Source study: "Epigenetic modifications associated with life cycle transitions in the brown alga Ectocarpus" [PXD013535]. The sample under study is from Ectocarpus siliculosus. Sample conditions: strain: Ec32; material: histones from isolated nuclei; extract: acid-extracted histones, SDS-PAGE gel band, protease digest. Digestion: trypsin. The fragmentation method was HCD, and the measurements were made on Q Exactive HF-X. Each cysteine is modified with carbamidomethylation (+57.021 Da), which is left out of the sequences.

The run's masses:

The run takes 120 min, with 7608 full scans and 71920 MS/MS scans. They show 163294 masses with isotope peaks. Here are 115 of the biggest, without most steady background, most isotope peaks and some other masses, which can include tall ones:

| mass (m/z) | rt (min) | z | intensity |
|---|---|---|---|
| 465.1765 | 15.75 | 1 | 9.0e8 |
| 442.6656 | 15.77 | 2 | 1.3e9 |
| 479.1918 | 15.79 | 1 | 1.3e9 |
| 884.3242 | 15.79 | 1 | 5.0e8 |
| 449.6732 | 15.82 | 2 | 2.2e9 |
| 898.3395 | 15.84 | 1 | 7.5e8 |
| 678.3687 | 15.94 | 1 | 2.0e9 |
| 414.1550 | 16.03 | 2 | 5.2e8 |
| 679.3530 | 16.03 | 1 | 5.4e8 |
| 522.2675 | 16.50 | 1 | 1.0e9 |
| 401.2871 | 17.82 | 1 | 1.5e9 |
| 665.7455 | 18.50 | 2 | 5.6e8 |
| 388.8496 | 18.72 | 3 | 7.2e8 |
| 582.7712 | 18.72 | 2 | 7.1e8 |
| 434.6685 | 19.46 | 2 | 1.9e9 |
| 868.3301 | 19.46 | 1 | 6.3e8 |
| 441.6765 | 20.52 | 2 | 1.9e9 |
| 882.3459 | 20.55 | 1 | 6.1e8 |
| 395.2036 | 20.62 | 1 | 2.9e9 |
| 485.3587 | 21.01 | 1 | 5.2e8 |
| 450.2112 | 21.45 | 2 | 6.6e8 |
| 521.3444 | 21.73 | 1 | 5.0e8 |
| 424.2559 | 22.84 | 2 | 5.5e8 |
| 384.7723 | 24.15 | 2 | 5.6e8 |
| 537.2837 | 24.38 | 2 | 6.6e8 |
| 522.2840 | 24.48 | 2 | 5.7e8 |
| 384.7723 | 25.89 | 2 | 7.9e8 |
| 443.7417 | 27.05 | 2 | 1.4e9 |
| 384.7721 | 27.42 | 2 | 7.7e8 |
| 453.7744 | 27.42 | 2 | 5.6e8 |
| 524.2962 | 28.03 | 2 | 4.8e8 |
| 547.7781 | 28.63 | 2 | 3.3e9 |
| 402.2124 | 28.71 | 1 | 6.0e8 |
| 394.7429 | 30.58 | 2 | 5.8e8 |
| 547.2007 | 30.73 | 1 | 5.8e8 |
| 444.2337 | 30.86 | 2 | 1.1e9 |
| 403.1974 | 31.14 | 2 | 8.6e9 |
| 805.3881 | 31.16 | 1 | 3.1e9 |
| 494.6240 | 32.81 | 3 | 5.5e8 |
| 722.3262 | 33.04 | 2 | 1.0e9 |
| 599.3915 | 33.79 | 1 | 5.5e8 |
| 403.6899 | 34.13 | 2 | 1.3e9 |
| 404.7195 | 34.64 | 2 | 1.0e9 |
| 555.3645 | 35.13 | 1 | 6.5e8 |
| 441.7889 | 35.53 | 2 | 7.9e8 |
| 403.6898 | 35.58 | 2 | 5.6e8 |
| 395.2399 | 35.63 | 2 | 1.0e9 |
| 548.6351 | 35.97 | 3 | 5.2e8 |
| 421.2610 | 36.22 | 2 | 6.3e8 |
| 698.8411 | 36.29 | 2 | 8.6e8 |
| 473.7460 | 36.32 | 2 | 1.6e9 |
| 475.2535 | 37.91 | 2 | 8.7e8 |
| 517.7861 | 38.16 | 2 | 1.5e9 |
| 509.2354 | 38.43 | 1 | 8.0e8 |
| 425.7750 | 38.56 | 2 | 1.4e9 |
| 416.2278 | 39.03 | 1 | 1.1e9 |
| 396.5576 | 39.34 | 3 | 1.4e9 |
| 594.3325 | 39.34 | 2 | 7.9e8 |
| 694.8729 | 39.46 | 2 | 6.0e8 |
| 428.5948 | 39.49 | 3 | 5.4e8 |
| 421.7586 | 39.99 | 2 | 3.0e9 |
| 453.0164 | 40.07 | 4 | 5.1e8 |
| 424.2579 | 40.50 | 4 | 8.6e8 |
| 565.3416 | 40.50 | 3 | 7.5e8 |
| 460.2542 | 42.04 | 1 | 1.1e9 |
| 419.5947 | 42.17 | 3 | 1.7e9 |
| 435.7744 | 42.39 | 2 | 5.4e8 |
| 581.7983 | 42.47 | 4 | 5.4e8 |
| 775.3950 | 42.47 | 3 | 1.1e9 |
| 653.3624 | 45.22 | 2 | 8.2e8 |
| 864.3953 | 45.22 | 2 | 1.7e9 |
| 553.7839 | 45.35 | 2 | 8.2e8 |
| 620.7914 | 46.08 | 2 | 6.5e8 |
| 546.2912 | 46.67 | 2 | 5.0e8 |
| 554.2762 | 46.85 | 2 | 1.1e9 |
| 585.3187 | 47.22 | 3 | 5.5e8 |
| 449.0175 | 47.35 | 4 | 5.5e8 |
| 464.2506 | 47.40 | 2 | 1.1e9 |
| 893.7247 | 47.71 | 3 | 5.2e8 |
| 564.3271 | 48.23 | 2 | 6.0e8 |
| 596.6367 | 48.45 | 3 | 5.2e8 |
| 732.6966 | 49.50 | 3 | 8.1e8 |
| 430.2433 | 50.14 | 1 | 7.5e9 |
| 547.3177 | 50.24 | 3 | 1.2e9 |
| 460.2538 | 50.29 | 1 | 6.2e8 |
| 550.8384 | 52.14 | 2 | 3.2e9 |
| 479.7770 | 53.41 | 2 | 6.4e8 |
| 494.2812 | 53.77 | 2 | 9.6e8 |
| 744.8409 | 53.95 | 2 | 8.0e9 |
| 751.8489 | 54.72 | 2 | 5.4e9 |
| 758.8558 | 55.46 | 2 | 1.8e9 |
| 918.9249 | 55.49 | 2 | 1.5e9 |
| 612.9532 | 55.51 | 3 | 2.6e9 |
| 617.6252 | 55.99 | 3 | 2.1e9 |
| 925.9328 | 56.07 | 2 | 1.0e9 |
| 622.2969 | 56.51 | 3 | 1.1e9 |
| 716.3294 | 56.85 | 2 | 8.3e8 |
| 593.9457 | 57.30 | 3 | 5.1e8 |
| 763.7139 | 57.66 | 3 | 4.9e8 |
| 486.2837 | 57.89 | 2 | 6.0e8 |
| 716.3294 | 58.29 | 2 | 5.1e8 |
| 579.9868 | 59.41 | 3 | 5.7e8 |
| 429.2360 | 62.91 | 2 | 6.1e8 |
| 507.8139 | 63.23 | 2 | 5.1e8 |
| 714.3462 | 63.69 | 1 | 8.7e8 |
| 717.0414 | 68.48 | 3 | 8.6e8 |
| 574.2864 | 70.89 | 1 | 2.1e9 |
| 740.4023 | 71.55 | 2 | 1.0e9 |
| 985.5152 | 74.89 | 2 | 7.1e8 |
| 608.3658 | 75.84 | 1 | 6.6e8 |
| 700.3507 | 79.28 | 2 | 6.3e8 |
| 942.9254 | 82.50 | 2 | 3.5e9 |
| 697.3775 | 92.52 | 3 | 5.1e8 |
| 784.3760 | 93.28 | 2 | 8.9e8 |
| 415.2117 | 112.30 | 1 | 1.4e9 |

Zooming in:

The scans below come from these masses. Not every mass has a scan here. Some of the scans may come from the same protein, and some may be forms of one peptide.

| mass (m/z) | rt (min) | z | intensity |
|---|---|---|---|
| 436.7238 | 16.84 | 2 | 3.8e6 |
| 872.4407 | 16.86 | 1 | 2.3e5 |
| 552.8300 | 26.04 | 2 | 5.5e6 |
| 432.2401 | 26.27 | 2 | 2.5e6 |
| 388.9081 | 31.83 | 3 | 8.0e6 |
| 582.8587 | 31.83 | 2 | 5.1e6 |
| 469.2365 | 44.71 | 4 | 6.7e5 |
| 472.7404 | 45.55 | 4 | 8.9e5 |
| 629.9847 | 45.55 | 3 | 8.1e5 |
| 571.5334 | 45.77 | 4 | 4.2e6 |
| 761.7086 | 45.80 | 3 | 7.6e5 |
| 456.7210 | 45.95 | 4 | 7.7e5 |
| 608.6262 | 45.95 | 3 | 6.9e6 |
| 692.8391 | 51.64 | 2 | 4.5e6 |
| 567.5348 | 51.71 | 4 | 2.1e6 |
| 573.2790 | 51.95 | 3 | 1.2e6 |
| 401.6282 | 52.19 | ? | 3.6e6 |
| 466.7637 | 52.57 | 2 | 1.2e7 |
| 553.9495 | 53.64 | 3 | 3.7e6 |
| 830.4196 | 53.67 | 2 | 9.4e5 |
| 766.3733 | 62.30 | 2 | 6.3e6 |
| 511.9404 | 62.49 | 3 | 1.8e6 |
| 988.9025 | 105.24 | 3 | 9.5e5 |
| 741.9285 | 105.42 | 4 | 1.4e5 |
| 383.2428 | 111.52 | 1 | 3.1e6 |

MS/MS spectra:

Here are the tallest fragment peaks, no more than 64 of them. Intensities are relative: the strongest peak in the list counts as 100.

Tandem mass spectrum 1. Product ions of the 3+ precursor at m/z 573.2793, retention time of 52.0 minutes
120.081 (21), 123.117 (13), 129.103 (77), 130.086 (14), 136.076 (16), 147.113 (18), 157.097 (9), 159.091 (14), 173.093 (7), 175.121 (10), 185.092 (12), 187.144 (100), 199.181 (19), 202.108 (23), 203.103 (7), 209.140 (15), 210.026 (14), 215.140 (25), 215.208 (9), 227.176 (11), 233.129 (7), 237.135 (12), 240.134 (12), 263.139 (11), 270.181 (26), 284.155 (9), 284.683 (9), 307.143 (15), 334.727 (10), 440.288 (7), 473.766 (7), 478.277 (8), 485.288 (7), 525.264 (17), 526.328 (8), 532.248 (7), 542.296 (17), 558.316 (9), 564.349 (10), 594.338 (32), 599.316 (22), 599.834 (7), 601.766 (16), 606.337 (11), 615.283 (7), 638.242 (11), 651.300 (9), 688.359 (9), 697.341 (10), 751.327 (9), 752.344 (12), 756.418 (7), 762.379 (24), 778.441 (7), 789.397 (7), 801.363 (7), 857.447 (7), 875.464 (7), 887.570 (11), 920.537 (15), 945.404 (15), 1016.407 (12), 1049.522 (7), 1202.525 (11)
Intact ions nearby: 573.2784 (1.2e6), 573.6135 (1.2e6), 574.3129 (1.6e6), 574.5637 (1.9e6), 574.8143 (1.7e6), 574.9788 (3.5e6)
Peptide call: TLTTVWAGHLSDECK
Conf.: confident
Source protein: Ribosomal protein L3 (Esi_0110_0046, D7FHR5)
Fragment matches: 129.10 -> y1-H2O, 130.09 -> y1-NH3, 147.11 -> y1, 159.09 -> immonium W, 187.14 -> a2, 215.14 -> b2, 307.14 -> y2, 601.77 -> y10^2, 638.24 -> y5, 651.30 -> y11^2, 697.34 -> b13-H2O^2, 751.33 -> y6, 752.34 -> y13^2, 945.40 -> y8, 1202.53 -> y10
Another precursor seems to contribute: GVLLYGPPGSGK, charge 2, m/z 572.82; its peaks: 157.10 -> b2, 270.18 -> b3, 542.30 -> y6, 599.32 -> y7, 762.38 -> y8, 875.46 -> y9

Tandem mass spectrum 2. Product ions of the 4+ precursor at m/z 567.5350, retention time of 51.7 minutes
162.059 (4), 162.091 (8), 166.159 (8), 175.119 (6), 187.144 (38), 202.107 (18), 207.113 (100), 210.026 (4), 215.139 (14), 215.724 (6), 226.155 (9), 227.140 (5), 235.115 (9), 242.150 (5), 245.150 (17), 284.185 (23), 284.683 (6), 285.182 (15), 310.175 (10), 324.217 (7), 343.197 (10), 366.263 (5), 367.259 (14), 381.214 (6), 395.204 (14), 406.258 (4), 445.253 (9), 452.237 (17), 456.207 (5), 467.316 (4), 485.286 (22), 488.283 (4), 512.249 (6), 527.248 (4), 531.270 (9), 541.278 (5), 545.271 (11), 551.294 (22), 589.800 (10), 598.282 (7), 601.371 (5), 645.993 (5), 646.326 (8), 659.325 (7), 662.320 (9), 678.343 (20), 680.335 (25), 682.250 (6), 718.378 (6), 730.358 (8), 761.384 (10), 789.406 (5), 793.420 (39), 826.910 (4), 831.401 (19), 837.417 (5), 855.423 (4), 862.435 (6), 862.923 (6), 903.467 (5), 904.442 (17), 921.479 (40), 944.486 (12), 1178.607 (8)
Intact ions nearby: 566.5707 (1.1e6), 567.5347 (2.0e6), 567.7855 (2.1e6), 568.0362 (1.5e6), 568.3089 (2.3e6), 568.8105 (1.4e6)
Peptide call: SFPKDDAAKEPHLTAFMAYK
Conf.: confident
Source protein: Ribosomal protein L3 (Esi_0110_0046, D7FHR5)
Fragment matches: 207.11 -> a2, 310.18 -> y2, 381.21 -> y3, 456.21 -> internal PKDD, 512.25 -> y4, 527.25 -> internal PKDDA, 541.28 -> y9^2, 545.27 -> b10^2, 589.80 -> y10^2, 598.28 -> internal PKDDAA, 645.99 -> y17^3, 646.33 -> y17^3 iso1, 659.33 -> y5, 662.32 -> b12^2, 678.34 -> y18^3, 718.38 -> y12^2, 730.36 -> y6, 789.41 -> y14^2, 831.40 -> y7, 904.44 -> y16^2, 944.49 -> y8, 1178.61 -> y10
Another precursor seems to contribute: TLQLEGVGYR, charge 2, m/z 568.31; its peaks: 175.12 -> y1, 215.14 -> b2, 343.20 -> b3, 395.20 -> y3, 551.29 -> y5, 680.34 -> y6, 793.42 -> y7, 921.48 -> y8

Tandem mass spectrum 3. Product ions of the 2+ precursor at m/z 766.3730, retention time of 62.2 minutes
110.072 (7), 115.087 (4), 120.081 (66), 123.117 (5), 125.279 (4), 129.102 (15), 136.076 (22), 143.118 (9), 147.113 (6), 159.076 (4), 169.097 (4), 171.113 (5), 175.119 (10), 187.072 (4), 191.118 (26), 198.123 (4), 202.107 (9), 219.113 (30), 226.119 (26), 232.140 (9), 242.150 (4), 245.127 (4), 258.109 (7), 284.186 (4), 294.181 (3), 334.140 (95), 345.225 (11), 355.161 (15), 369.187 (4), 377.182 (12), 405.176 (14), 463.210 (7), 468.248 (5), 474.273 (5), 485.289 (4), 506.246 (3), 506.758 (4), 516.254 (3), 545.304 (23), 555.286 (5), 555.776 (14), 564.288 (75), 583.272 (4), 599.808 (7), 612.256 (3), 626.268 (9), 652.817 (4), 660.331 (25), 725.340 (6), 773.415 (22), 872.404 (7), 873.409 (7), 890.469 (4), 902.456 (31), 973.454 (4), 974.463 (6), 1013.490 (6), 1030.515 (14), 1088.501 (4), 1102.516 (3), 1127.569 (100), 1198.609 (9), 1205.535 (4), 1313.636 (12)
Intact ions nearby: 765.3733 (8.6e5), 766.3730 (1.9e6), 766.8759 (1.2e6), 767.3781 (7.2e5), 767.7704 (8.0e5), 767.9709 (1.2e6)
Peptide call: FADAPQEIDAELGR
Conf.: confident
Source protein: Ribosomal protein L3 (Esi_0110_0046, D7FHR5)
Fragment matches: 120.08 -> immonium F, 143.12 -> internal LG-CO, 159.08 -> internal AD-CO, 169.10 -> internal AP, 171.11 -> internal LG, 175.12 -> y1, 187.07 -> internal AD, 191.12 -> a2, 198.12 -> internal PQ-CO, 219.11 -> b2, 226.12 -> internal PQ, 232.14 -> y2, 258.11 -> internal QE, 334.14 -> b3, 345.23 -> y3, 355.16 -> internal PQE, 377.18 -> a4, 405.18 -> b4, 468.25 -> internal PQEI, 506.76 -> y9-H2O^2, 545.30 -> y5, 555.29 -> y10-H2O^2, 555.78 -> y10-NH3^2, 564.29 -> y10^2, 583.27 -> internal PQEID, 599.81 -> y11^2, 660.33 -> y6, 773.42 -> y7, 902.46 -> y8, 1013.49 -> y9-NH3, 1030.52 -> y9, 1127.57 -> y10, 1198.61 -> y11, 1313.64 -> y12

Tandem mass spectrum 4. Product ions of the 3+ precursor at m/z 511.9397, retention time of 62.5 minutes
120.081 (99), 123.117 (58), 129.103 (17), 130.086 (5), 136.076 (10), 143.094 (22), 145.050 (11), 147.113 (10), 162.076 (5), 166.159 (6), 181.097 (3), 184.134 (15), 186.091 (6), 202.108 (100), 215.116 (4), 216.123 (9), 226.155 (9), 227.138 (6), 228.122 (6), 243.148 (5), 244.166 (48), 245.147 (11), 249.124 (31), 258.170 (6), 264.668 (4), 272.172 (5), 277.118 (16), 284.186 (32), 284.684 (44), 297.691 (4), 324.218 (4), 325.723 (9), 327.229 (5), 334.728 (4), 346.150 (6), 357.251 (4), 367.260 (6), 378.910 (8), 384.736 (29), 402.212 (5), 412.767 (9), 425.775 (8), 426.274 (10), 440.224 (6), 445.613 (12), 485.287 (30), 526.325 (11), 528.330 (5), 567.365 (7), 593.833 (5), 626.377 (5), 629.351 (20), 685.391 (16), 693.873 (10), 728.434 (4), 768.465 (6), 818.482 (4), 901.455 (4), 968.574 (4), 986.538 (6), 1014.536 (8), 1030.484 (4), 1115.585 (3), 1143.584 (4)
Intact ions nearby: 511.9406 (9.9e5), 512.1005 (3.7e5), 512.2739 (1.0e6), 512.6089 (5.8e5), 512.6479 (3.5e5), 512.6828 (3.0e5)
Peptide call: FEAPRN[+0.9840]GSLGFLPK
Conf.: fairly confident
Source protein: Ribosomal protein L3 (Esi_0110_0046, D7FHR5)
Fragment matches: 120.08 -> immonium F, 129.10 -> y1-H2O, 130.09 -> y1-NH3, 147.11 -> y1, 226.16 -> y2-H2O, 227.14 -> y2-NH3, 244.17 -> y2, 249.12 -> a2, 277.12 -> b2, 357.25 -> y3, 440.22 -> internal APRN[+0.9840], 593.83 -> y11^2, 629.35 -> y12^2, 693.87 -> y13^2, 818.48 -> y8

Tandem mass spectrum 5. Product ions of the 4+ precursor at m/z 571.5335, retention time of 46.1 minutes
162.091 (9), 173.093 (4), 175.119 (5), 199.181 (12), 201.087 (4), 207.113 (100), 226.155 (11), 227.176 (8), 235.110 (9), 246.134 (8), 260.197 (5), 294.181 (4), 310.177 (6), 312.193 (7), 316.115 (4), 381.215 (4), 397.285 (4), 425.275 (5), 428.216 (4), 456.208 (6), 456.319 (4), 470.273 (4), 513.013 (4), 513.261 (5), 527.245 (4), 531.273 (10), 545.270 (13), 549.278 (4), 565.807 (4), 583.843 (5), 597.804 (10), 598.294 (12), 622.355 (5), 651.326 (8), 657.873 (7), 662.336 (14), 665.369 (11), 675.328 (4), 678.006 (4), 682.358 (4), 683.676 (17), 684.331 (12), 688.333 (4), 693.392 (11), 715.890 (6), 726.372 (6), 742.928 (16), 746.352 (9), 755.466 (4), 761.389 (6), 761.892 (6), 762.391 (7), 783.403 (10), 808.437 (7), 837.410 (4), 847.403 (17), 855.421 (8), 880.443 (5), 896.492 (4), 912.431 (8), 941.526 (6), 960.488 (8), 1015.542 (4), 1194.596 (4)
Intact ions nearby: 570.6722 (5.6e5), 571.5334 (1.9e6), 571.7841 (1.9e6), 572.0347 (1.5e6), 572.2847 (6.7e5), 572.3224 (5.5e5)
Relative to scan 2, the neutral mass is about 15.99 Da heavier. Shared peaks include that scan's b10^2, y2 and y3. Moved by the same mass, divided by the ion's charge: scan 2's y5 to 675.33, y6 to 746.35, y7 to 847.40, y9^2 to 549.28, y10 to 1194.60.
Peptide call: SFPKDDAAKEPHLTAFM[+15.9949]AYK
Conf.: confident
Source protein: Ribosomal protein L3 (Esi_0110_0046, D7FHR5)
Fragment matches: 173.09 -> internal TA, 207.11 -> a2, 226.16 -> internal PK, 235.11 -> b2, 310.18 -> y2, 381.22 -> y3, 456.21 -> internal PKDD, 513.01 -> y18^4, 513.26 -> b14^3, 527.25 -> internal PKDDA, 545.27 -> b10^2, 549.28 -> y9^2, 565.81 -> y10-CH4SO^2, 597.80 -> y10^2, 651.33 -> y17^3, 675.33 -> y5, 682.36 -> y6-CH4SO, 683.68 -> y18^3, 726.37 -> y12^2, 746.35 -> y6, 761.89 -> y13^2, 762.39 -> y13^2 iso1, 783.40 -> y7-CH4SO, 847.40 -> y7, 880.44 -> y16-CH4SO^2, 896.49 -> y8-CH4SO, 912.43 -> y16^2, 960.49 -> b9, 1194.60 -> y10

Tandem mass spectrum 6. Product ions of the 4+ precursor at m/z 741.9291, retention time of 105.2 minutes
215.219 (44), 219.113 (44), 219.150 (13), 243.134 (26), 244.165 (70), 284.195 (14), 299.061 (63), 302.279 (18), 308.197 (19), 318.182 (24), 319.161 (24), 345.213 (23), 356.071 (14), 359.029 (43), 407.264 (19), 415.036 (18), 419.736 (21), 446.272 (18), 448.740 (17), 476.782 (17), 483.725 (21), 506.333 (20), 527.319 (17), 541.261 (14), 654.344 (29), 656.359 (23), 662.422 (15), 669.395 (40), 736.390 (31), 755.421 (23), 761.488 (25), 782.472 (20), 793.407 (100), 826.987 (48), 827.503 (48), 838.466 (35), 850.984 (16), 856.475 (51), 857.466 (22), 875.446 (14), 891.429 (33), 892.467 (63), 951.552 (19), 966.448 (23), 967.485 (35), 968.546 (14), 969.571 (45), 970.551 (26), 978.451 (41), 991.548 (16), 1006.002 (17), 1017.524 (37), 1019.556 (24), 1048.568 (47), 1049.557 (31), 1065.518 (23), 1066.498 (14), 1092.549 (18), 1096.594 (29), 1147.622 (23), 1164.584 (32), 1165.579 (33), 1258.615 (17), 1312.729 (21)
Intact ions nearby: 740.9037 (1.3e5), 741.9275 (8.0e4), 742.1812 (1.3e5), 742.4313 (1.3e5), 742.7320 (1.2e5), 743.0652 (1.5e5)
Peptide call: KEVVEAVTILETPPIVVVGVVGYVETPK
Conf.: fairly confident
Source protein: Ribosomal protein L3 (Esi_0110_0046, D7FHR5)
Fragment matches: 244.17 -> y2, 308.20 -> internal PPI, 345.21 -> y3, 407.26 -> internal PPIV, 419.74 -> b8-H2O^2, 506.33 -> internal PPIVV, 656.36 -> b6, 736.39 -> y6, 755.42 -> b7, 793.41 -> y7, 826.99 -> y16^2, 838.47 -> b8-H2O, 850.98 -> b16-H2O^2, 856.48 -> b8, 875.45 -> y8-NH3, 892.47 -> y8, 951.55 -> b9-H2O, 969.57 -> b9, 991.55 -> y9, 1048.57 -> y10, 1147.62 -> y11, 1312.73 -> b12

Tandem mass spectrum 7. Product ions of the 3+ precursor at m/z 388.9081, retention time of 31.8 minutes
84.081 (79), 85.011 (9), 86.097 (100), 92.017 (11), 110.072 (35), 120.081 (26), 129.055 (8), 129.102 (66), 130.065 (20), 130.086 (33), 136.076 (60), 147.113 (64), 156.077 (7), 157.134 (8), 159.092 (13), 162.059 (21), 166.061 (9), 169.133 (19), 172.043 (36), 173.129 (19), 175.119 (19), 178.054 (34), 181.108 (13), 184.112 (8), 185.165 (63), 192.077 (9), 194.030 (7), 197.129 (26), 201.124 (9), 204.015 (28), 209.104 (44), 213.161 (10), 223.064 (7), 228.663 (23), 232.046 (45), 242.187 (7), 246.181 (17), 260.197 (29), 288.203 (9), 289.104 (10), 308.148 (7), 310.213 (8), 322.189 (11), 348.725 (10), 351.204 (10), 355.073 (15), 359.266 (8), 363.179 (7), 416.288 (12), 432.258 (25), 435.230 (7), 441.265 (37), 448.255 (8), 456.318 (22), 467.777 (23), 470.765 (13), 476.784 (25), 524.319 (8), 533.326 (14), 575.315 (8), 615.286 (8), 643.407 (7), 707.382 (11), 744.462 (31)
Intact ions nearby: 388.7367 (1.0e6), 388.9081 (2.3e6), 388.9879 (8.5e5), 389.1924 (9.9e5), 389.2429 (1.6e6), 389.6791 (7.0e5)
Peptide call: VIAHTQVGLVK
Conf.: confident
Source protein: Ribosomal protein L3 (Esi_0110_0046, D7FHR5)
Fragment matches: 84.08 -> immonium K-NH3, 86.10 -> immonium L/I, 110.07 -> immonium H, 129.10 -> y1-H2O, 130.09 -> y1-NH3, 147.11 -> y1, 185.17 -> a2, 213.16 -> b2, 246.18 -> y2, 322.19 -> internal IAH, 359.27 -> y3, 416.29 -> y4, 432.26 -> y8-H2O^2, 441.27 -> y8^2, 467.78 -> y9-H2O^2, 476.78 -> y9^2, 524.32 -> y10-H2O^2, 533.33 -> y10^2, 744.46 -> y7

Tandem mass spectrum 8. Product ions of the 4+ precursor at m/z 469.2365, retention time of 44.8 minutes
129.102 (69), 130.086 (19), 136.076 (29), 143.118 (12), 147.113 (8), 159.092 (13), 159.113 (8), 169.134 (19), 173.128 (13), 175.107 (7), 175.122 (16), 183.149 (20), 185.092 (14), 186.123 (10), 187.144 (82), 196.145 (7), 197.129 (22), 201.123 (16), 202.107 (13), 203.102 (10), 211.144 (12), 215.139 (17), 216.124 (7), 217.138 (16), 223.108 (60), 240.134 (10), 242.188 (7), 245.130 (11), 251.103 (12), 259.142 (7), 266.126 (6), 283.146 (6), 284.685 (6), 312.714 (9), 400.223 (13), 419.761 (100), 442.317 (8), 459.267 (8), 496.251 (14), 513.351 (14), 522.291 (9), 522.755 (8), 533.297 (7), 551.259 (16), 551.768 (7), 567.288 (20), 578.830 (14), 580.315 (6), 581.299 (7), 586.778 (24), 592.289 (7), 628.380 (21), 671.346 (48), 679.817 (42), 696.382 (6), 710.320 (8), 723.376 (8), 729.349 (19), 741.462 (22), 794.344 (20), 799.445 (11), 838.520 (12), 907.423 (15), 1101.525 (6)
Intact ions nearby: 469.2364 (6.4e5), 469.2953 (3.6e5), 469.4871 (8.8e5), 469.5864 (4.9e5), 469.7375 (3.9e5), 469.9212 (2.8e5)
Relative to scan 1, this peptide measures about 156.10 Da heavier. Shared peaks include that scan's b2. Shifted by that mass, divided by the ion's charge: that scan's y5 to 794.34 (y6 here), y6 to 907.42 (y7 here), y8 to 1101.53 (y9 here), y10^2 to 679.82 (y11^2 here), y11^2 to 729.35 (y12^2 here).
Peptide call: TLTTVWAGHLSDECKR
Conf.: confident
Source protein: Ribosomal protein L3 (Esi_0110_0046, D7FHR5)
Fragment matches: 159.09 -> immonium W, 175.12 -> y1, 187.14 -> a2, 197.13 -> b2-H2O, 215.14 -> b2, 266.13 -> internal AGH, 522.76 -> y8^2, 551.26 -> y9^2, 586.78 -> y10^2, 592.29 -> y4, 679.82 -> y11^2, 729.35 -> y12^2, 794.34 -> y6, 907.42 -> y7, 1101.53 -> y9

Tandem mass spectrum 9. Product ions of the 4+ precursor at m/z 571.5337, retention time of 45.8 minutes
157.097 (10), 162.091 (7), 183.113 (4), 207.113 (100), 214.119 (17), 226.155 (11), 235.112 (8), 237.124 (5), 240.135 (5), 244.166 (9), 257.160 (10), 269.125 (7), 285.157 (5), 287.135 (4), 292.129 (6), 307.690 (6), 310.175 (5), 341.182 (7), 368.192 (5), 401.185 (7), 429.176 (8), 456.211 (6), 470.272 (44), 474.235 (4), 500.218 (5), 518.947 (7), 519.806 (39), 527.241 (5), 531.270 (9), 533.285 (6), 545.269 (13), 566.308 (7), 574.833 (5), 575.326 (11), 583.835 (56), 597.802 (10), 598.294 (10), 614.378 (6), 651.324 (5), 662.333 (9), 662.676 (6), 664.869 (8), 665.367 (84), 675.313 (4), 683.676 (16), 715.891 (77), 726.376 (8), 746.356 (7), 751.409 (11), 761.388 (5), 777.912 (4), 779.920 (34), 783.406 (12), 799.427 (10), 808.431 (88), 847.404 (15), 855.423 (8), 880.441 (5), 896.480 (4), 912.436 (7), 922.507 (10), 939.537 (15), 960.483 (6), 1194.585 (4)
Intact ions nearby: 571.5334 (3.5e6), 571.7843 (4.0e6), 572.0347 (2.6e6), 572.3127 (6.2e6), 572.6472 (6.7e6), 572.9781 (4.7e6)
The same precursor as scan 5 and at about the same time. Shared peaks include that scan's y6, y7, y10, y10^2, y12^2, y16^2, y17^3 and y18^3.
Peptide call: SFPKDDAAKEPHLTAFM[+15.9949]AYK
Conf.: confident
Source protein: Ribosomal protein L3 (Esi_0110_0046, D7FHR5)
Fragment matches: 207.11 -> a2, 235.11 -> b2, 310.18 -> y2, 341.18 -> internal PKD, 456.21 -> internal PKDD, 545.27 -> b10^2, 597.80 -> y10^2, 651.32 -> y17^3, 662.33 -> b12^2, 675.31 -> y5, 683.68 -> y18^3, 726.38 -> y12^2, 746.36 -> y6, 783.41 -> y7-CH4SO, 847.40 -> y7, 880.44 -> y16-CH4SO^2, 912.44 -> y16^2, 960.48 -> b9, 1194.59 -> y10

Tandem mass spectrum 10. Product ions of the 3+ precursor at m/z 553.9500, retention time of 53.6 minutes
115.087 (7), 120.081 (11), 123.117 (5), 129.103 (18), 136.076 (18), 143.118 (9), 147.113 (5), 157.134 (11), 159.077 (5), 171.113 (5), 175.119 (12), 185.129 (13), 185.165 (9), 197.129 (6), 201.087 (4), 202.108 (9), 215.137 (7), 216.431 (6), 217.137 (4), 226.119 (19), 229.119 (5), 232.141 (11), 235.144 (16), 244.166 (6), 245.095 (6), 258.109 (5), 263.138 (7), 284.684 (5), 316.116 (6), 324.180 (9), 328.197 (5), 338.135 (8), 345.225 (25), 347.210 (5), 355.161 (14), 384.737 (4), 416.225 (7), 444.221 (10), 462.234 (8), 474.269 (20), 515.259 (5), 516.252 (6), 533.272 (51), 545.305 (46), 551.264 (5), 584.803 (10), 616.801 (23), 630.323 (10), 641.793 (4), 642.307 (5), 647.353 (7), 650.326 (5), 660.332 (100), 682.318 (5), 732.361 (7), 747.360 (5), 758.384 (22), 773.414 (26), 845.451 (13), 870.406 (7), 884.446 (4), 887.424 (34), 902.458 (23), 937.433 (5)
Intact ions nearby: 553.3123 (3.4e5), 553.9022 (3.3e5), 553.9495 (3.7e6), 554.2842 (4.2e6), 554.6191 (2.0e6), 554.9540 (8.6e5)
Against scan 3, this peptide measures about 128.10 Da heavier. The peaks in common include scan 3's y1, y2, y3, y5, y6, y7 and y8. Moved by the same mass: scan 3's b2 to 347.21 (b3 here), b3 to 462.23 (b4 here), b4 to 533.27 (b5 here).
Peptide call: KFADAPQEIDAELGR
Conf.: confident
Source protein: Ribosomal protein L3 (Esi_0110_0046, D7FHR5)
Fragment matches: 120.08 -> immonium F, 143.12 -> internal LG-CO, 171.11 -> internal LG, 175.12 -> y1, 201.09 -> internal AE, 226.12 -> internal PQ, 229.12 -> internal ID, 232.14 -> y2, 258.11 -> internal QE, 316.12 -> internal DAE, 328.20 -> y3-NH3, 345.23 -> y3, 347.21 -> b3, 355.16 -> internal PQE, 444.22 -> b8^2, 462.23 -> b4, 474.27 -> y4, 515.26 -> b5-H2O, 516.25 -> b5-NH3, 533.27 -> b5, 545.31 -> y5, 630.32 -> b6, 660.33 -> y6, 758.38 -> b7, 773.41 -> y7, 870.41 -> b8-NH3, 884.45 -> y8-H2O, 887.42 -> b8, 902.46 -> y8

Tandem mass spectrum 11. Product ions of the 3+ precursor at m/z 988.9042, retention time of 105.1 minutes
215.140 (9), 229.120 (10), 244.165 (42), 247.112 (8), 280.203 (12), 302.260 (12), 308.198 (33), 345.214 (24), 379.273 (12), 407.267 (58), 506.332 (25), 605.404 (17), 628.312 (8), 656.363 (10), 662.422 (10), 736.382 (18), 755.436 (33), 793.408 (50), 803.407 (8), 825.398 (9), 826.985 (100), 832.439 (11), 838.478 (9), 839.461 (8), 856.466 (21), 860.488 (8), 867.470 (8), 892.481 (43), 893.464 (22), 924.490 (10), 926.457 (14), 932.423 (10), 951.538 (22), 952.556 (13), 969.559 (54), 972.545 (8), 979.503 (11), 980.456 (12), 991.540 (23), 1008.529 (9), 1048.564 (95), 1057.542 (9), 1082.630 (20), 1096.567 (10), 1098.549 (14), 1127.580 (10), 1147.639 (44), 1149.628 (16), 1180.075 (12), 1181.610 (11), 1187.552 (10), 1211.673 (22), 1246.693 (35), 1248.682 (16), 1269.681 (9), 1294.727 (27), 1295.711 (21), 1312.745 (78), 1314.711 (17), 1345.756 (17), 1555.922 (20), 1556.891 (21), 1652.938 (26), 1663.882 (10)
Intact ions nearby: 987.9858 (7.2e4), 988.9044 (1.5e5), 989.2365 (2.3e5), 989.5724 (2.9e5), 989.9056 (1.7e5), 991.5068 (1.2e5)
Same neutral mass as scan 6, at another charge and at about the same time. Recurring here: scan 6's y3, y6, y7, y8, y9, y10, y11 and y16^2.
Peptide call: KEVVEAVTILETPPIVVVGVVGYVETPK
Conf.: confident
Source protein: Ribosomal protein L3 (Esi_0110_0046, D7FHR5)
Fragment matches: 215.14 -> internal TI, 229.12 -> y4-NH3^2, 244.17 -> y2, 308.20 -> internal PPI, 345.21 -> y3, 407.27 -> internal PPIV, 506.33 -> internal PPIVV, 605.40 -> internal PPIVVV, 656.36 -> b6, 736.38 -> y6, 755.44 -> b7, 793.41 -> y7, 826.99 -> y16^2, 838.48 -> b8-H2O, 839.46 -> b8-NH3, 856.47 -> b8, 892.48 -> y8, 951.54 -> b9-H2O, 969.56 -> b9, 991.54 -> y9, 1048.56 -> y10, 1082.63 -> b10, 1147.64 -> y11, 1211.67 -> b11, 1246.69 -> y12, 1294.73 -> b12-H2O, 1295.71 -> b12-NH3, 1312.75 -> b12, 1345.76 -> y13, 1555.92 -> y15, 1652.94 -> y16

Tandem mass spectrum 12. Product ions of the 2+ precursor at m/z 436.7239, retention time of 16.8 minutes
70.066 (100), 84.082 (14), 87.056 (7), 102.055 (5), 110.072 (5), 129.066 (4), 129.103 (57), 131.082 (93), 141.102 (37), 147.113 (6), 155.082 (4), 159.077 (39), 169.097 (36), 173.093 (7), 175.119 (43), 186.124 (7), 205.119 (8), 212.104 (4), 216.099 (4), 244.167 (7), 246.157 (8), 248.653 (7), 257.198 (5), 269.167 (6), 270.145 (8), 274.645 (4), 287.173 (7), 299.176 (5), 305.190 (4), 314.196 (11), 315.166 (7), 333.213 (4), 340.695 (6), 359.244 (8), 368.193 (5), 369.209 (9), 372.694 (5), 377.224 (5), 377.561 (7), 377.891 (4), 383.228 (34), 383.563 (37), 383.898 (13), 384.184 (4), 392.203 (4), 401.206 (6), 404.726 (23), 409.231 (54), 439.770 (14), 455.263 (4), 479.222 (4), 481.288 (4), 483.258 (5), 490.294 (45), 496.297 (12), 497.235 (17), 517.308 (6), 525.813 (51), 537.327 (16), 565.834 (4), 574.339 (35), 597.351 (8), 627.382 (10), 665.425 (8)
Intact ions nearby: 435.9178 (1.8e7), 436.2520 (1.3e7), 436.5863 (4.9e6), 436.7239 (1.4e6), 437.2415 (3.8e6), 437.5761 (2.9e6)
Peptide call: AGM[+15.9949]THIAR
Conf.: fairly confident
Source protein: Ribosomal protein L3 (Esi_0110_0046, D7FHR5)
Fragment matches: 110.07 -> immonium H, 129.07 -> b2, 175.12 -> y1, 212.10 -> b3-CH4SO, 246.16 -> y2, 248.65 -> y4^2, 299.18 -> y5^2, 340.70 -> y6-CH4SO^2, 359.24 -> y3, 369.21 -> y7-CH4SO^2, 372.69 -> y6^2, 392.20 -> y7-H2O^2, 401.21 -> y7^2, 404.73 -> precursor-CH4SO^2, 496.30 -> y4, 597.35 -> y5

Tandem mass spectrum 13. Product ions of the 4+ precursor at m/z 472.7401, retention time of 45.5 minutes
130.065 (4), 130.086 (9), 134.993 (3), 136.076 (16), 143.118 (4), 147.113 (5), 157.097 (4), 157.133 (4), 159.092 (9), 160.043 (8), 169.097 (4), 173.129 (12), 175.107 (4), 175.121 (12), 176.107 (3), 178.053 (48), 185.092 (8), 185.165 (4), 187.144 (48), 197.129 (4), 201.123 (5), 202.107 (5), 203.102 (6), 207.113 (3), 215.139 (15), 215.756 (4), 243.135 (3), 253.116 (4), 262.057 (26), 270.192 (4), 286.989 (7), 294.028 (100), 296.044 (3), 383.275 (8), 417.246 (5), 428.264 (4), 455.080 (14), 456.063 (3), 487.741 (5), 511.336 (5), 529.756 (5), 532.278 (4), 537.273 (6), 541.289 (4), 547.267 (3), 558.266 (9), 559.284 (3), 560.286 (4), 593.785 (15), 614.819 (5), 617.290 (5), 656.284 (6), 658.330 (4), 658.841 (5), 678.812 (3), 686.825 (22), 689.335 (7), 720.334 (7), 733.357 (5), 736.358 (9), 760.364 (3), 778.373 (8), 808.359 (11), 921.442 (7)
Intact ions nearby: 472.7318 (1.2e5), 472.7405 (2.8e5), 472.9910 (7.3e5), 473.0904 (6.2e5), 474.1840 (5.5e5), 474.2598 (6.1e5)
Against scan 8, the neutral mass is about 14.01 Da heavier. Recurring here: scan 8's b2 and y1. Shifted by that mass, divided by the ion's charge: scan 8's y6 to 808.36, y7 to 921.44, y8^2 to 529.76, y9^2 to 558.27, y10^2 to 593.79.
Peptide call: TLTTVWAGHLSDECK[+14.0157]R
Conf.: fairly confident
Source protein: Ribosomal protein L3 (Esi_0110_0046, D7FHR5)
Fragment matches: 159.09 -> immonium W, 175.12 -> y1, 187.14 -> a2, 197.13 -> b2-H2O, 215.14 -> b2, 529.76 -> y8^2, 558.27 -> y9^2, 593.79 -> y10^2, 686.83 -> y11^2, 736.36 -> y12^2, 778.37 -> y13-NH3^2, 808.36 -> y6, 921.44 -> y7

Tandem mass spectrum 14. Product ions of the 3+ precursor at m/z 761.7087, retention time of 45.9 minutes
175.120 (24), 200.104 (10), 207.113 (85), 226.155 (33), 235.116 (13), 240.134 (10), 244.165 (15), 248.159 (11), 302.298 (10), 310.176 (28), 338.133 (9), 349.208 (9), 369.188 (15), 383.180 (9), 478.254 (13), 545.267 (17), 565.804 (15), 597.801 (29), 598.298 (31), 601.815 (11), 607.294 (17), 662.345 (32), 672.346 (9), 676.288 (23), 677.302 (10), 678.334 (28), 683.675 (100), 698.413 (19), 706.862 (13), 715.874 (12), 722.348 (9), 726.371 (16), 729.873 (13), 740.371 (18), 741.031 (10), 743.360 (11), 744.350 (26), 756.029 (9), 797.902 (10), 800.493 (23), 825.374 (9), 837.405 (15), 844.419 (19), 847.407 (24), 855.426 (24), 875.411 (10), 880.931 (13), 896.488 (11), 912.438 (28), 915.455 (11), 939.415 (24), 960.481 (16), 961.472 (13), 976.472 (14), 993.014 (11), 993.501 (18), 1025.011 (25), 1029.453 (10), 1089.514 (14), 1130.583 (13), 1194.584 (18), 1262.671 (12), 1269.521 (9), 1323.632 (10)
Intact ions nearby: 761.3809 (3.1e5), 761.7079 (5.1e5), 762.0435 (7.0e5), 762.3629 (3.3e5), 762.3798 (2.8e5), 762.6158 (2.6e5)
Same neutral mass as scan 5, at another charge and at about the same time. Recurring here: scan 5's b10^2, y2, y7, y10, y10^2, y12^2, y16^2 and y18^3.
Peptide call: SFPKDDAAKEPHLTAFM[+15.9949]AYK
Conf.: fairly confident
Source protein: Ribosomal protein L3 (Esi_0110_0046, D7FHR5)
Fragment matches: 207.11 -> a2, 310.18 -> y2, 545.27 -> b10^2, 565.80 -> y10-CH4SO^2, 597.80 -> y10^2, 598.30 -> y10^2 iso1, 683.68 -> y18^3, 726.37 -> y12^2, 740.37 -> precursor-CH4SO^3, 756.03 -> precursor-NH3^3, 847.41 -> y7, 896.49 -> y8-CH4SO, 912.44 -> y16^2, 960.48 -> b9, 976.47 -> y17^2, 993.01 -> y18-CH4SO^2, 1025.01 -> y18^2, 1089.51 -> b10, 1194.58 -> y10, 1323.63 -> b12

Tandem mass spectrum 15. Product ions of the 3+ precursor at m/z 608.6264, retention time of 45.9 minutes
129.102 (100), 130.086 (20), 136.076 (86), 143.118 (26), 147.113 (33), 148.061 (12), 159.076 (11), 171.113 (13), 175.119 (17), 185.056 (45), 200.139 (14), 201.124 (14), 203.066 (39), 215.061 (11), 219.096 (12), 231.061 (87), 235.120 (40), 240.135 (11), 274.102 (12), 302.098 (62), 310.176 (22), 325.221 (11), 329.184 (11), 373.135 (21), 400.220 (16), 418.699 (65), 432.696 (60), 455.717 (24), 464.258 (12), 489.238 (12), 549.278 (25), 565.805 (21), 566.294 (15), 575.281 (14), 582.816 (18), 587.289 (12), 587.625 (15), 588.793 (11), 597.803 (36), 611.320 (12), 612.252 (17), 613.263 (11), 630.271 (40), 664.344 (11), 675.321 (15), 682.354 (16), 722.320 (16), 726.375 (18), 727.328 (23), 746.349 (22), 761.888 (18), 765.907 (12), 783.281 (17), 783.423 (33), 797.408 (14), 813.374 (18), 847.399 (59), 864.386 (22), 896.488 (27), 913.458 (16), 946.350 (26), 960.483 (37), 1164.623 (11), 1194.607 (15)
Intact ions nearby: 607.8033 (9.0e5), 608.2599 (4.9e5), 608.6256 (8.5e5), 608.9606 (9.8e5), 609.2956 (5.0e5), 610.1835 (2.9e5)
Against scan 14, this peptide measures about 459.25 Da lighter. Shared peaks include that scan's y2, y7, y10, y10^2 and y12^2. Moved by the same mass: that scan's b10 to 630.27 (b6 here), b12 to 864.39 (b8 here).
Peptide call: DDAAKEPHLTAFM[+15.9949]AYK
Conf.: confident
Source protein: Ribosomal protein L3 (Esi_0110_0046, D7FHR5)
Fragment matches: 129.10 -> y1-H2O, 130.09 -> y1-NH3, 136.08 -> immonium Y, 147.11 -> y1, 200.14 -> internal AK, 203.07 -> a2, 231.06 -> b2, 235.12 -> internal PH, 274.10 -> a3, 302.10 -> b3, 310.18 -> y2, 329.18 -> internal AKE, 373.14 -> b4, 400.22 -> internal AAKE, 432.70 -> b8^2, 489.24 -> b9^2, 549.28 -> y9^2, 565.81 -> y10-CH4SO^2, 575.28 -> b11^2, 587.29 -> precursor-CH4SO^3, 587.63 -> precursor-CH4SO^3 iso1, 588.79 -> y10-H2O^2, 597.80 -> y10^2, 611.32 -> y5-CH4SO, 630.27 -> b6, 675.32 -> y5, 682.35 -> y6-CH4SO, 726.38 -> y12^2, 727.33 -> b7, 746.35 -> y6, 761.89 -> y13^2, 797.41 -> y14^2, 847.40 -> y7, 864.39 -> b8, 896.49 -> y8-CH4SO, 960.48 -> y8, 1194.61 -> y10

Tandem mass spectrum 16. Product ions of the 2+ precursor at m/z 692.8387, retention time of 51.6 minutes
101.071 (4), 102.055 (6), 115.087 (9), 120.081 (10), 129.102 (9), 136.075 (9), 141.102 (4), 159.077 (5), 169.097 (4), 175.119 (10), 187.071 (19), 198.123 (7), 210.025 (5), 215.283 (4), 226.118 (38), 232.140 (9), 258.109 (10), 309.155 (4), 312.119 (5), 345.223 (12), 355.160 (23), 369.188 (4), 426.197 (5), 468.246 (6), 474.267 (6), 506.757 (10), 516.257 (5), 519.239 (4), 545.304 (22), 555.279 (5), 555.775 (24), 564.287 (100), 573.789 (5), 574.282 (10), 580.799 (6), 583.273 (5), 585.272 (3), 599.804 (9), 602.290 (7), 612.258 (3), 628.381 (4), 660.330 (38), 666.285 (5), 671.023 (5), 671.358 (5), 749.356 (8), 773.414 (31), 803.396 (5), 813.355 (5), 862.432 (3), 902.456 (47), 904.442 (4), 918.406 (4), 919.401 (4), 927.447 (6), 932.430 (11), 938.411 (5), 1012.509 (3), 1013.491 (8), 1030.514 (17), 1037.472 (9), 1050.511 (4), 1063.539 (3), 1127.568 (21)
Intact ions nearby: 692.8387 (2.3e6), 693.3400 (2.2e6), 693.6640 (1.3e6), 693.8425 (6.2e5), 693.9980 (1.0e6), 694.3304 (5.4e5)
Against scan 3, this peptide measures about 147.07 Da lighter. Recurring here: that scan's y5, y6, y7, y8, y9, y10, y10^2 and y11^2. Moved by the same mass: that scan's b3 to 187.07 (b2 here), b4 to 258.11 (b3 here).
Peptide call: ADAPQEIDAELGR
Conf.: confident
Source protein: Ribosomal protein L3 (Esi_0110_0046, D7FHR5)
Fragment matches: 101.07 -> immonium Q, 102.06 -> immonium E, 141.10 -> internal AP-CO, 159.08 -> a2, 169.10 -> internal AP, 175.12 -> y1, 187.07 -> b2, 198.12 -> internal PQ-CO, 226.12 -> internal PQ, 232.14 -> y2, 258.11 -> b3, 345.22 -> y3, 355.16 -> b4, 426.20 -> internal APQE, 468.25 -> internal PQEI, 474.27 -> y4, 506.76 -> y9-H2O^2, 545.30 -> y5, 555.28 -> y10-H2O^2, 555.78 -> y10-NH3^2, 564.29 -> y10^2, 583.27 -> internal PQEID, 599.80 -> y11^2, 612.26 -> b6, 660.33 -> y6, 773.41 -> y7, 902.46 -> y8, 1012.51 -> y9-H2O, 1013.49 -> y9-NH3, 1030.51 -> y9, 1127.57 -> y10

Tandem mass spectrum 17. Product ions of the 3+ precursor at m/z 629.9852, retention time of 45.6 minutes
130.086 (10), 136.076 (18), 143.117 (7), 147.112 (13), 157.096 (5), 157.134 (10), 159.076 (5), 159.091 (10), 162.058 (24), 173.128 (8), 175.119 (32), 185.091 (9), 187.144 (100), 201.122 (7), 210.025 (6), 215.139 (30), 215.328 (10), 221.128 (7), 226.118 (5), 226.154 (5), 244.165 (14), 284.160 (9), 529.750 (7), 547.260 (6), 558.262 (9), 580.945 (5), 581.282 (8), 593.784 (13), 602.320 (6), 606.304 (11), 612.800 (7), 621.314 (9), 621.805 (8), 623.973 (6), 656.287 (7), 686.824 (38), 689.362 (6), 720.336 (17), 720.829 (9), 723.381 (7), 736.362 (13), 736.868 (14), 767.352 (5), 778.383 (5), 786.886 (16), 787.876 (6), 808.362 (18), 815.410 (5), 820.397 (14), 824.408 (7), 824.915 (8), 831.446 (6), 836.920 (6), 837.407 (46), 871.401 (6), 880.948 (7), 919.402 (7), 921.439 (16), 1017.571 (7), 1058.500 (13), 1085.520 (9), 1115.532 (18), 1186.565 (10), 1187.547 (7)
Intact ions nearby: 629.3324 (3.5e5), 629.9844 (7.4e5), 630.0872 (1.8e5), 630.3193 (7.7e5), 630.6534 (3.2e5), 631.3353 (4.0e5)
The same neutral mass as scan 13, in a different charge state and at about the same time. Recurring here: that scan's y1, y6, y7, y8^2, y9^2, y10^2, y11^2 and y12^2.
Peptide call: TLTTVWAGHLSDECK[+14.0157]R
Conf.: confident
Source protein: Ribosomal protein L3 (Esi_0110_0046, D7FHR5)
Fragment matches: 159.09 -> immonium W, 173.13 -> internal TV-CO, 175.12 -> y1, 187.14 -> a2, 201.12 -> internal TV, 215.14 -> b2, 529.75 -> y8^2, 558.26 -> y9^2, 593.78 -> y10^2, 606.30 -> y4, 623.97 -> precursor-H2O^3, 686.82 -> y11^2, 736.36 -> y12^2, 736.87 -> y12^2 iso1, 786.89 -> y13^2, 808.36 -> y6, 837.41 -> y14^2, 921.44 -> y7, 1058.50 -> y8, 1115.53 -> y9, 1186.57 -> y10

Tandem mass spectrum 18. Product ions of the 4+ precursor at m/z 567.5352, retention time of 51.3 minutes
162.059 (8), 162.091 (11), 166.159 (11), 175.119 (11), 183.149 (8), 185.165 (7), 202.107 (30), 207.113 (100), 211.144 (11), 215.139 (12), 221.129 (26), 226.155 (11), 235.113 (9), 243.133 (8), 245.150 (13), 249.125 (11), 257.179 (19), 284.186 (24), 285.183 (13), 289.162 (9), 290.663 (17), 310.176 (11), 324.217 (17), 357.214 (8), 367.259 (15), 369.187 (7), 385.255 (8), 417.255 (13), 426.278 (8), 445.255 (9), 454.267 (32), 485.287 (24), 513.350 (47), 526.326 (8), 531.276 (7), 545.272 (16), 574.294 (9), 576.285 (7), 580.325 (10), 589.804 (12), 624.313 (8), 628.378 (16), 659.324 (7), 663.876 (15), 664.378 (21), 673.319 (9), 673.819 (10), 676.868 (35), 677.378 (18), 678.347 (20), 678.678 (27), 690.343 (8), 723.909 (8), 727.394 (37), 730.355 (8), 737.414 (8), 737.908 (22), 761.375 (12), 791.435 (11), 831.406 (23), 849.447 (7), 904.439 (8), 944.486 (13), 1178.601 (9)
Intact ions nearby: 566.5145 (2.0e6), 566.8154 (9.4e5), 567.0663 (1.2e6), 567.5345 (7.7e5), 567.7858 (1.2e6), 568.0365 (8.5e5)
Same precursor as scan 2 and at about the same time. Shared peaks include that scan's y5, y6, y7, y8, y10, y10^2, y16^2 and y18^3.
Peptide call: SFPKDDAAKEPHLTAFMAYK
Conf.: fairly confident
Source protein: Ribosomal protein L3 (Esi_0110_0046, D7FHR5)
Fragment matches: 207.11 -> a2, 310.18 -> y2, 545.27 -> b10^2, 589.80 -> y10^2, 659.32 -> y5, 678.35 -> y18^3, 678.68 -> y18^3 iso1, 730.36 -> y6, 831.41 -> y7, 904.44 -> y16^2, 944.49 -> y8, 1178.60 -> y10

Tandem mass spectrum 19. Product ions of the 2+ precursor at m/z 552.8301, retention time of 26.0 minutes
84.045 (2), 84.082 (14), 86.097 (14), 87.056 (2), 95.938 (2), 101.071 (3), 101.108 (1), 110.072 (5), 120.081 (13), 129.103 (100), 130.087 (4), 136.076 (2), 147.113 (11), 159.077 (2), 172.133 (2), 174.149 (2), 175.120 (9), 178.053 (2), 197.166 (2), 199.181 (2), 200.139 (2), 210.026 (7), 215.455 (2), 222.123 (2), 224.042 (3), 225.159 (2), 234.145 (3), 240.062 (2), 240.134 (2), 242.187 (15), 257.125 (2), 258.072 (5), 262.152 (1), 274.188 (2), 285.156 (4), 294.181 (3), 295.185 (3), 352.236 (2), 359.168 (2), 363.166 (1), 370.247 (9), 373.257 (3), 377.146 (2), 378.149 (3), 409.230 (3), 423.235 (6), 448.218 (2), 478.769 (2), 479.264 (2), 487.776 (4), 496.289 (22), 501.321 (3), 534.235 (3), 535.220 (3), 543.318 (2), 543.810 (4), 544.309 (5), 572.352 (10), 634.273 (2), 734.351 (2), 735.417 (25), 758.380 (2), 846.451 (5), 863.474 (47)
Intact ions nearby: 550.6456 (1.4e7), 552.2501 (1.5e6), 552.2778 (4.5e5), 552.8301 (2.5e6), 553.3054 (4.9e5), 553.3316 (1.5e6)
Peptide call: IKQYAQVVR
Conf.: confident
Source protein: Ribosomal protein L3 (Esi_0110_0046, D7FHR5)
Fragment matches: 84.05 -> immonium Q-NH3, 84.08 -> immonium K-NH3, 86.10 -> immonium L/I, 101.07 -> immonium Q, 101.11 -> immonium K, 136.08 -> immonium Y, 175.12 -> y1, 225.16 -> b2-NH3, 242.19 -> b2, 274.19 -> y2, 352.24 -> b3-H2O, 363.17 -> internal QYA, 370.25 -> b3, 373.26 -> y3, 487.78 -> y8-NH3^2, 496.29 -> y8^2, 572.35 -> y5, 735.42 -> y6, 846.45 -> y7-NH3, 863.47 -> y7

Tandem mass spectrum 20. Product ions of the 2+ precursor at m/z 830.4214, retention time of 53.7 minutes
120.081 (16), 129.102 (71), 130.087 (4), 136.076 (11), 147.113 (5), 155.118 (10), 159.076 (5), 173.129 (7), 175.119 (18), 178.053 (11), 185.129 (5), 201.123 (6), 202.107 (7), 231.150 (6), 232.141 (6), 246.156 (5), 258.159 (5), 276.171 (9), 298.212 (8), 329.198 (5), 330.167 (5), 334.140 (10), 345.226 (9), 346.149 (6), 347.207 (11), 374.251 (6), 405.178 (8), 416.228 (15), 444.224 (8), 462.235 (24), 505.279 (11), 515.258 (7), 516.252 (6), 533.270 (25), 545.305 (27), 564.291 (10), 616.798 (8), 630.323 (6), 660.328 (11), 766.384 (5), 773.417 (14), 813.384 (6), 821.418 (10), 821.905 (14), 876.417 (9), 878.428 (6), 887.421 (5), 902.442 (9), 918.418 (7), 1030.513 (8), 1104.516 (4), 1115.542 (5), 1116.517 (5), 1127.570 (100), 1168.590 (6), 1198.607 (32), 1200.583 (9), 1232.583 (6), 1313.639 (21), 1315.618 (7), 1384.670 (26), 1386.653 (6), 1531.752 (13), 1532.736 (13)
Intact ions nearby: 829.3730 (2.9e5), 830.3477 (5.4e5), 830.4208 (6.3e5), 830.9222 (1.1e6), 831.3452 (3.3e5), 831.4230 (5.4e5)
The same neutral mass as scan 10, at another charge and at about the same time. Recurring here: that scan's b8^2, y1, y2, y3, y5, y6, y7 and y8.
Peptide call: KFADAPQEIDAELGR
Conf.: confident
Source protein: Ribosomal protein L3 (Esi_0110_0046, D7FHR5)
Fragment matches: 120.08 -> immonium F, 175.12 -> y1, 232.14 -> y2, 258.16 -> b2-H2O, 276.17 -> b2, 329.20 -> b3-H2O, 334.14 -> internal FAD, 345.23 -> y3, 347.21 -> b3, 405.18 -> internal FADA, 444.22 -> b8^2, 462.24 -> b4, 505.28 -> a5, 515.26 -> b5-H2O, 516.25 -> b5-NH3, 533.27 -> b5, 545.31 -> y5, 564.29 -> y10^2, 630.32 -> b6, 660.33 -> y6, 766.38 -> y14^2, 773.42 -> y7, 821.42 -> precursor-H2O^2, 821.91 -> precursor-NH3^2, 887.42 -> b8, 902.44 -> y8, 1030.51 -> y9, 1115.54 -> b10, 1127.57 -> y10, 1198.61 -> y11, 1313.64 -> y12, 1315.62 -> b12, 1384.67 -> y13, 1531.75 -> y14

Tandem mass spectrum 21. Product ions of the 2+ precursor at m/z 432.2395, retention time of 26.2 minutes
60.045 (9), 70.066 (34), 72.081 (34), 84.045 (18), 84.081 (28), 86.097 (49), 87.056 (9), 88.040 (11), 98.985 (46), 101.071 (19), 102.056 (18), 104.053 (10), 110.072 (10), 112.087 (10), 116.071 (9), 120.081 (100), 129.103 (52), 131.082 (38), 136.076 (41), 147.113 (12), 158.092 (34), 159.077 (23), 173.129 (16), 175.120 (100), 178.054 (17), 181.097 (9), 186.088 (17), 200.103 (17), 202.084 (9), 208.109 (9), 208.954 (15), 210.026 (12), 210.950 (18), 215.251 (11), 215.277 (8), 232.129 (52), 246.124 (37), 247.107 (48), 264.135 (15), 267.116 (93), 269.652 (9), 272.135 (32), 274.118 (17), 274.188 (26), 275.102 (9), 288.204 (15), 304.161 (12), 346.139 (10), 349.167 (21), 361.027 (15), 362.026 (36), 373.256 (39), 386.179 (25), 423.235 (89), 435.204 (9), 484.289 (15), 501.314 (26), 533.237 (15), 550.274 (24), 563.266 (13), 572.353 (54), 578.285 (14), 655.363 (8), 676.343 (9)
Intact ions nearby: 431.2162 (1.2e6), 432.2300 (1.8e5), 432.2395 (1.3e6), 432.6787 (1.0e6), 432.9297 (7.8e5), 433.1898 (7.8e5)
Against scan 19, the neutral mass is about 241.18 Da lighter. The peaks in common include that scan's y1, y2, y3 and y5.
Peptide call: QYAQVVR
Conf.: fairly confident
Source protein: Ribosomal protein L3 (Esi_0110_0046, D7FHR5)
Fragment matches: 72.08 -> immonium V, 84.05 -> immonium Q-NH3, 101.07 -> a1, 112.09 -> immonium R-NH3, 136.08 -> immonium Y, 158.09 -> y1-NH3, 175.12 -> y1, 264.14 -> a2, 274.12 -> b2-H2O, 274.19 -> y2, 275.10 -> b2-NH3, 346.14 -> b3-NH3, 373.26 -> y3, 423.24 -> precursor-H2O^2, 484.29 -> y4-NH3, 501.31 -> y4, 572.35 -> y5

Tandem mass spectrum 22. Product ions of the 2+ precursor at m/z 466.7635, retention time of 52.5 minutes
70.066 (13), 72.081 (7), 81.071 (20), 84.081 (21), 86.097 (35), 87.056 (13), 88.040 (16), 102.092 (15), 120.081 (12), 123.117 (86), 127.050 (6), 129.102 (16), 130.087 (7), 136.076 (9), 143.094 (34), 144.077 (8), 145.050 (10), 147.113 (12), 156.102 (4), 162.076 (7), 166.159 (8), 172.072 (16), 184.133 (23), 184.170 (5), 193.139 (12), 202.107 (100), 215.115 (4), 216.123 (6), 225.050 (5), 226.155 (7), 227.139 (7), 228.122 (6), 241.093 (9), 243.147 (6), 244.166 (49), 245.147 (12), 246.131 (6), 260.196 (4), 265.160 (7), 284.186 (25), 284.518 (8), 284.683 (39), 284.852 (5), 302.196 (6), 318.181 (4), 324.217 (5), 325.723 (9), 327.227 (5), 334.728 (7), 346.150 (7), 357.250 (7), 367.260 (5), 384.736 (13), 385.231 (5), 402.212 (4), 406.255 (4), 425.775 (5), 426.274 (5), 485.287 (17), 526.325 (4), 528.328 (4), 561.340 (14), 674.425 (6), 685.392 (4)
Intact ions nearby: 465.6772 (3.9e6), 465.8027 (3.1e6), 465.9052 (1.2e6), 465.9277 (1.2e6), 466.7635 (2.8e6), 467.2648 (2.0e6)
Against scan 4, the neutral mass is about 601.28 Da lighter. Recurring here: that scan's y1, y2 and y3.
Peptide call: NGSLGFLPK
Conf.: confident
Source protein: Ribosomal protein L3 (Esi_0110_0046, D7FHR5)
Fragment matches: 70.07 -> immonium P, 84.08 -> immonium K-NH3, 86.10 -> immonium L/I, 87.06 -> a1, 120.08 -> immonium F, 129.10 -> y1-H2O, 130.09 -> y1-NH3, 144.08 -> a2, 147.11 -> y1, 172.07 -> b2, 226.16 -> y2-H2O, 227.14 -> y2-NH3, 241.09 -> b3-H2O, 244.17 -> y2, 318.18 -> internal LGF, 357.25 -> y3, 561.34 -> y5, 674.43 -> y6

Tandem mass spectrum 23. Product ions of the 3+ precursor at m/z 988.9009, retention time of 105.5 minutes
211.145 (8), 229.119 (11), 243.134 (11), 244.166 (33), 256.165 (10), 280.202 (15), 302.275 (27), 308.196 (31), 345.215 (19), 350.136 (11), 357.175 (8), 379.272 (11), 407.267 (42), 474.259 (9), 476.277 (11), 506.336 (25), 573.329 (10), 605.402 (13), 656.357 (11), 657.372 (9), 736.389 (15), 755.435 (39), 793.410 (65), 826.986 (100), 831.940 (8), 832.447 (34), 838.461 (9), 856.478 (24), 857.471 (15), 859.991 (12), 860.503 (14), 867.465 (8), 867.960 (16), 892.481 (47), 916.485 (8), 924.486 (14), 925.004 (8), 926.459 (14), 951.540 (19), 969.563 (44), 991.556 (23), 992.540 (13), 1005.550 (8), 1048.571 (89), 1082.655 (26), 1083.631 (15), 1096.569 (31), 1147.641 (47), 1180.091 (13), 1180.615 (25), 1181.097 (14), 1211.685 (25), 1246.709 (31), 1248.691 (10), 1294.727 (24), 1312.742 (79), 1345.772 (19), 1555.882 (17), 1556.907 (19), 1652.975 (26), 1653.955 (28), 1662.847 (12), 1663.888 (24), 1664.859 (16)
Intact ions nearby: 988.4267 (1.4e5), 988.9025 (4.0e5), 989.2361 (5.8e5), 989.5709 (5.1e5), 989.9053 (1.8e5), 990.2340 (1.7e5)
Same neutral mass as scan 6, in a different charge state and at about the same time. Recurring here: scan 6's y3, y6, y7, y8, y9, y10, y11 and y16^2.
Peptide call: KEVVEAVTILETPPIVVVGVVGYVETPK
Conf.: confident
Source protein: Ribosomal protein L3 (Esi_0110_0046, D7FHR5)
Fragment matches: 211.15 -> internal PI, 229.12 -> y4-NH3^2, 243.13 -> internal LE, 244.17 -> y2, 256.17 -> internal VVG, 308.20 -> internal PPI, 345.22 -> y3, 407.27 -> internal PPIV, 474.26 -> y4, 476.28 -> b9-H2O^2, 506.34 -> internal PPIVV, 573.33 -> y5, 605.40 -> internal PPIVVV, 656.36 -> b6, 736.39 -> y6, 755.44 -> b7, 793.41 -> y7, 826.99 -> y16^2, 838.46 -> b8-H2O, 856.48 -> b8, 859.99 -> b16^2, 892.48 -> y8, 951.54 -> b9-H2O, 969.56 -> b9, 991.56 -> y9, 1048.57 -> y10, 1082.66 -> b10, 1147.64 -> y11, 1211.69 -> b11, 1246.71 -> y12, 1294.73 -> b12-H2O, 1312.74 -> b12, 1345.77 -> y13, 1652.98 -> y16

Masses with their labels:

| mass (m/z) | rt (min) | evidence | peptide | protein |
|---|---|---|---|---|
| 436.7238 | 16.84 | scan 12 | AGM[+15.9949]THIAR | Ribosomal protein L3 (D7FHR5) |
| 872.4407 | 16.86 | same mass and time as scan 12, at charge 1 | AGM[+15.9949]THIAR | Ribosomal protein L3 (D7FHR5) |
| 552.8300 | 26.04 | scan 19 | IKQYAQVVR | Ribosomal protein L3 (D7FHR5) |
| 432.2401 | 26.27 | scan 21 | QYAQVVR | Ribosomal protein L3 (D7FHR5) |
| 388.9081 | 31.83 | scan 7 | VIAHTQVGLVK | Ribosomal protein L3 (D7FHR5) |
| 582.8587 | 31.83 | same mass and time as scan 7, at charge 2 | VIAHTQVGLVK | Ribosomal protein L3 (D7FHR5) |
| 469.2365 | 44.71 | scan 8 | TLTTVWAGHLSDECKR | Ribosomal protein L3 (D7FHR5) |
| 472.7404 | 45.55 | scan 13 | TLTTVWAGHLSDECK[+14.0157]R | Ribosomal protein L3 (D7FHR5) |
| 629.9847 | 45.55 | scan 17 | TLTTVWAGHLSDECK[+14.0157]R | Ribosomal protein L3 (D7FHR5) |
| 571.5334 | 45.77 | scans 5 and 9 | SFPKDDAAKEPHLTAFM[+15.9949]AYK | Ribosomal protein L3 (D7FHR5) |
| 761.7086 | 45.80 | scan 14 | SFPKDDAAKEPHLTAFM[+15.9949]AYK | Ribosomal protein L3 (D7FHR5) |
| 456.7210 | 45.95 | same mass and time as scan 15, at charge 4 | DDAAKEPHLTAFM[+15.9949]AYK | Ribosomal protein L3 (D7FHR5) |
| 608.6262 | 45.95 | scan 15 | DDAAKEPHLTAFM[+15.9949]AYK | Ribosomal protein L3 (D7FHR5) |
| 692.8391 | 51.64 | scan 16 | ADAPQEIDAELGR | Ribosomal protein L3 (D7FHR5) |
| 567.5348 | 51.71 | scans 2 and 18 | SFPKDDAAKEPHLTAFMAYK | Ribosomal protein L3 (D7FHR5) |
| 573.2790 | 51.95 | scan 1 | TLTTVWAGHLSDECK | Ribosomal protein L3 (D7FHR5) |
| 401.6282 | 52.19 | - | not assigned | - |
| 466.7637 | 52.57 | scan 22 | NGSLGFLPK | Ribosomal protein L3 (D7FHR5) |
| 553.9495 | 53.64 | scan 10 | KFADAPQEIDAELGR | Ribosomal protein L3 (D7FHR5) |
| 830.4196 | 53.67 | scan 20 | KFADAPQEIDAELGR | Ribosomal protein L3 (D7FHR5) |
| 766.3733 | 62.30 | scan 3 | FADAPQEIDAELGR | Ribosomal protein L3 (D7FHR5) |
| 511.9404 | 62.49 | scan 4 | FEAPRN[+0.9840]GSLGFLPK | Ribosomal protein L3 (D7FHR5) |
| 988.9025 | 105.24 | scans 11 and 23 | KEVVEAVTILETPPIVVVGVVGYVETPK | Ribosomal protein L3 (D7FHR5) |
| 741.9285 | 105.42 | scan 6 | KEVVEAVTILETPPIVVVGVVGYVETPK | Ribosomal protein L3 (D7FHR5) |
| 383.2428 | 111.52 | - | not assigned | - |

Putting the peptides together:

- Scans 1, 2, 3, 4, 5, 6, 7, 8, 9, 10, 11, 12, 13, 14, 15, 16, 17, 18, 19, 20, 21, 22 and 23: 14 peptides of Ribosomal protein L3 (Esi_0110_0046, D7FHR5). These scans cover residues 39-52, 64-91, 103-130, 134-149 and 169-203 of its 423 residues.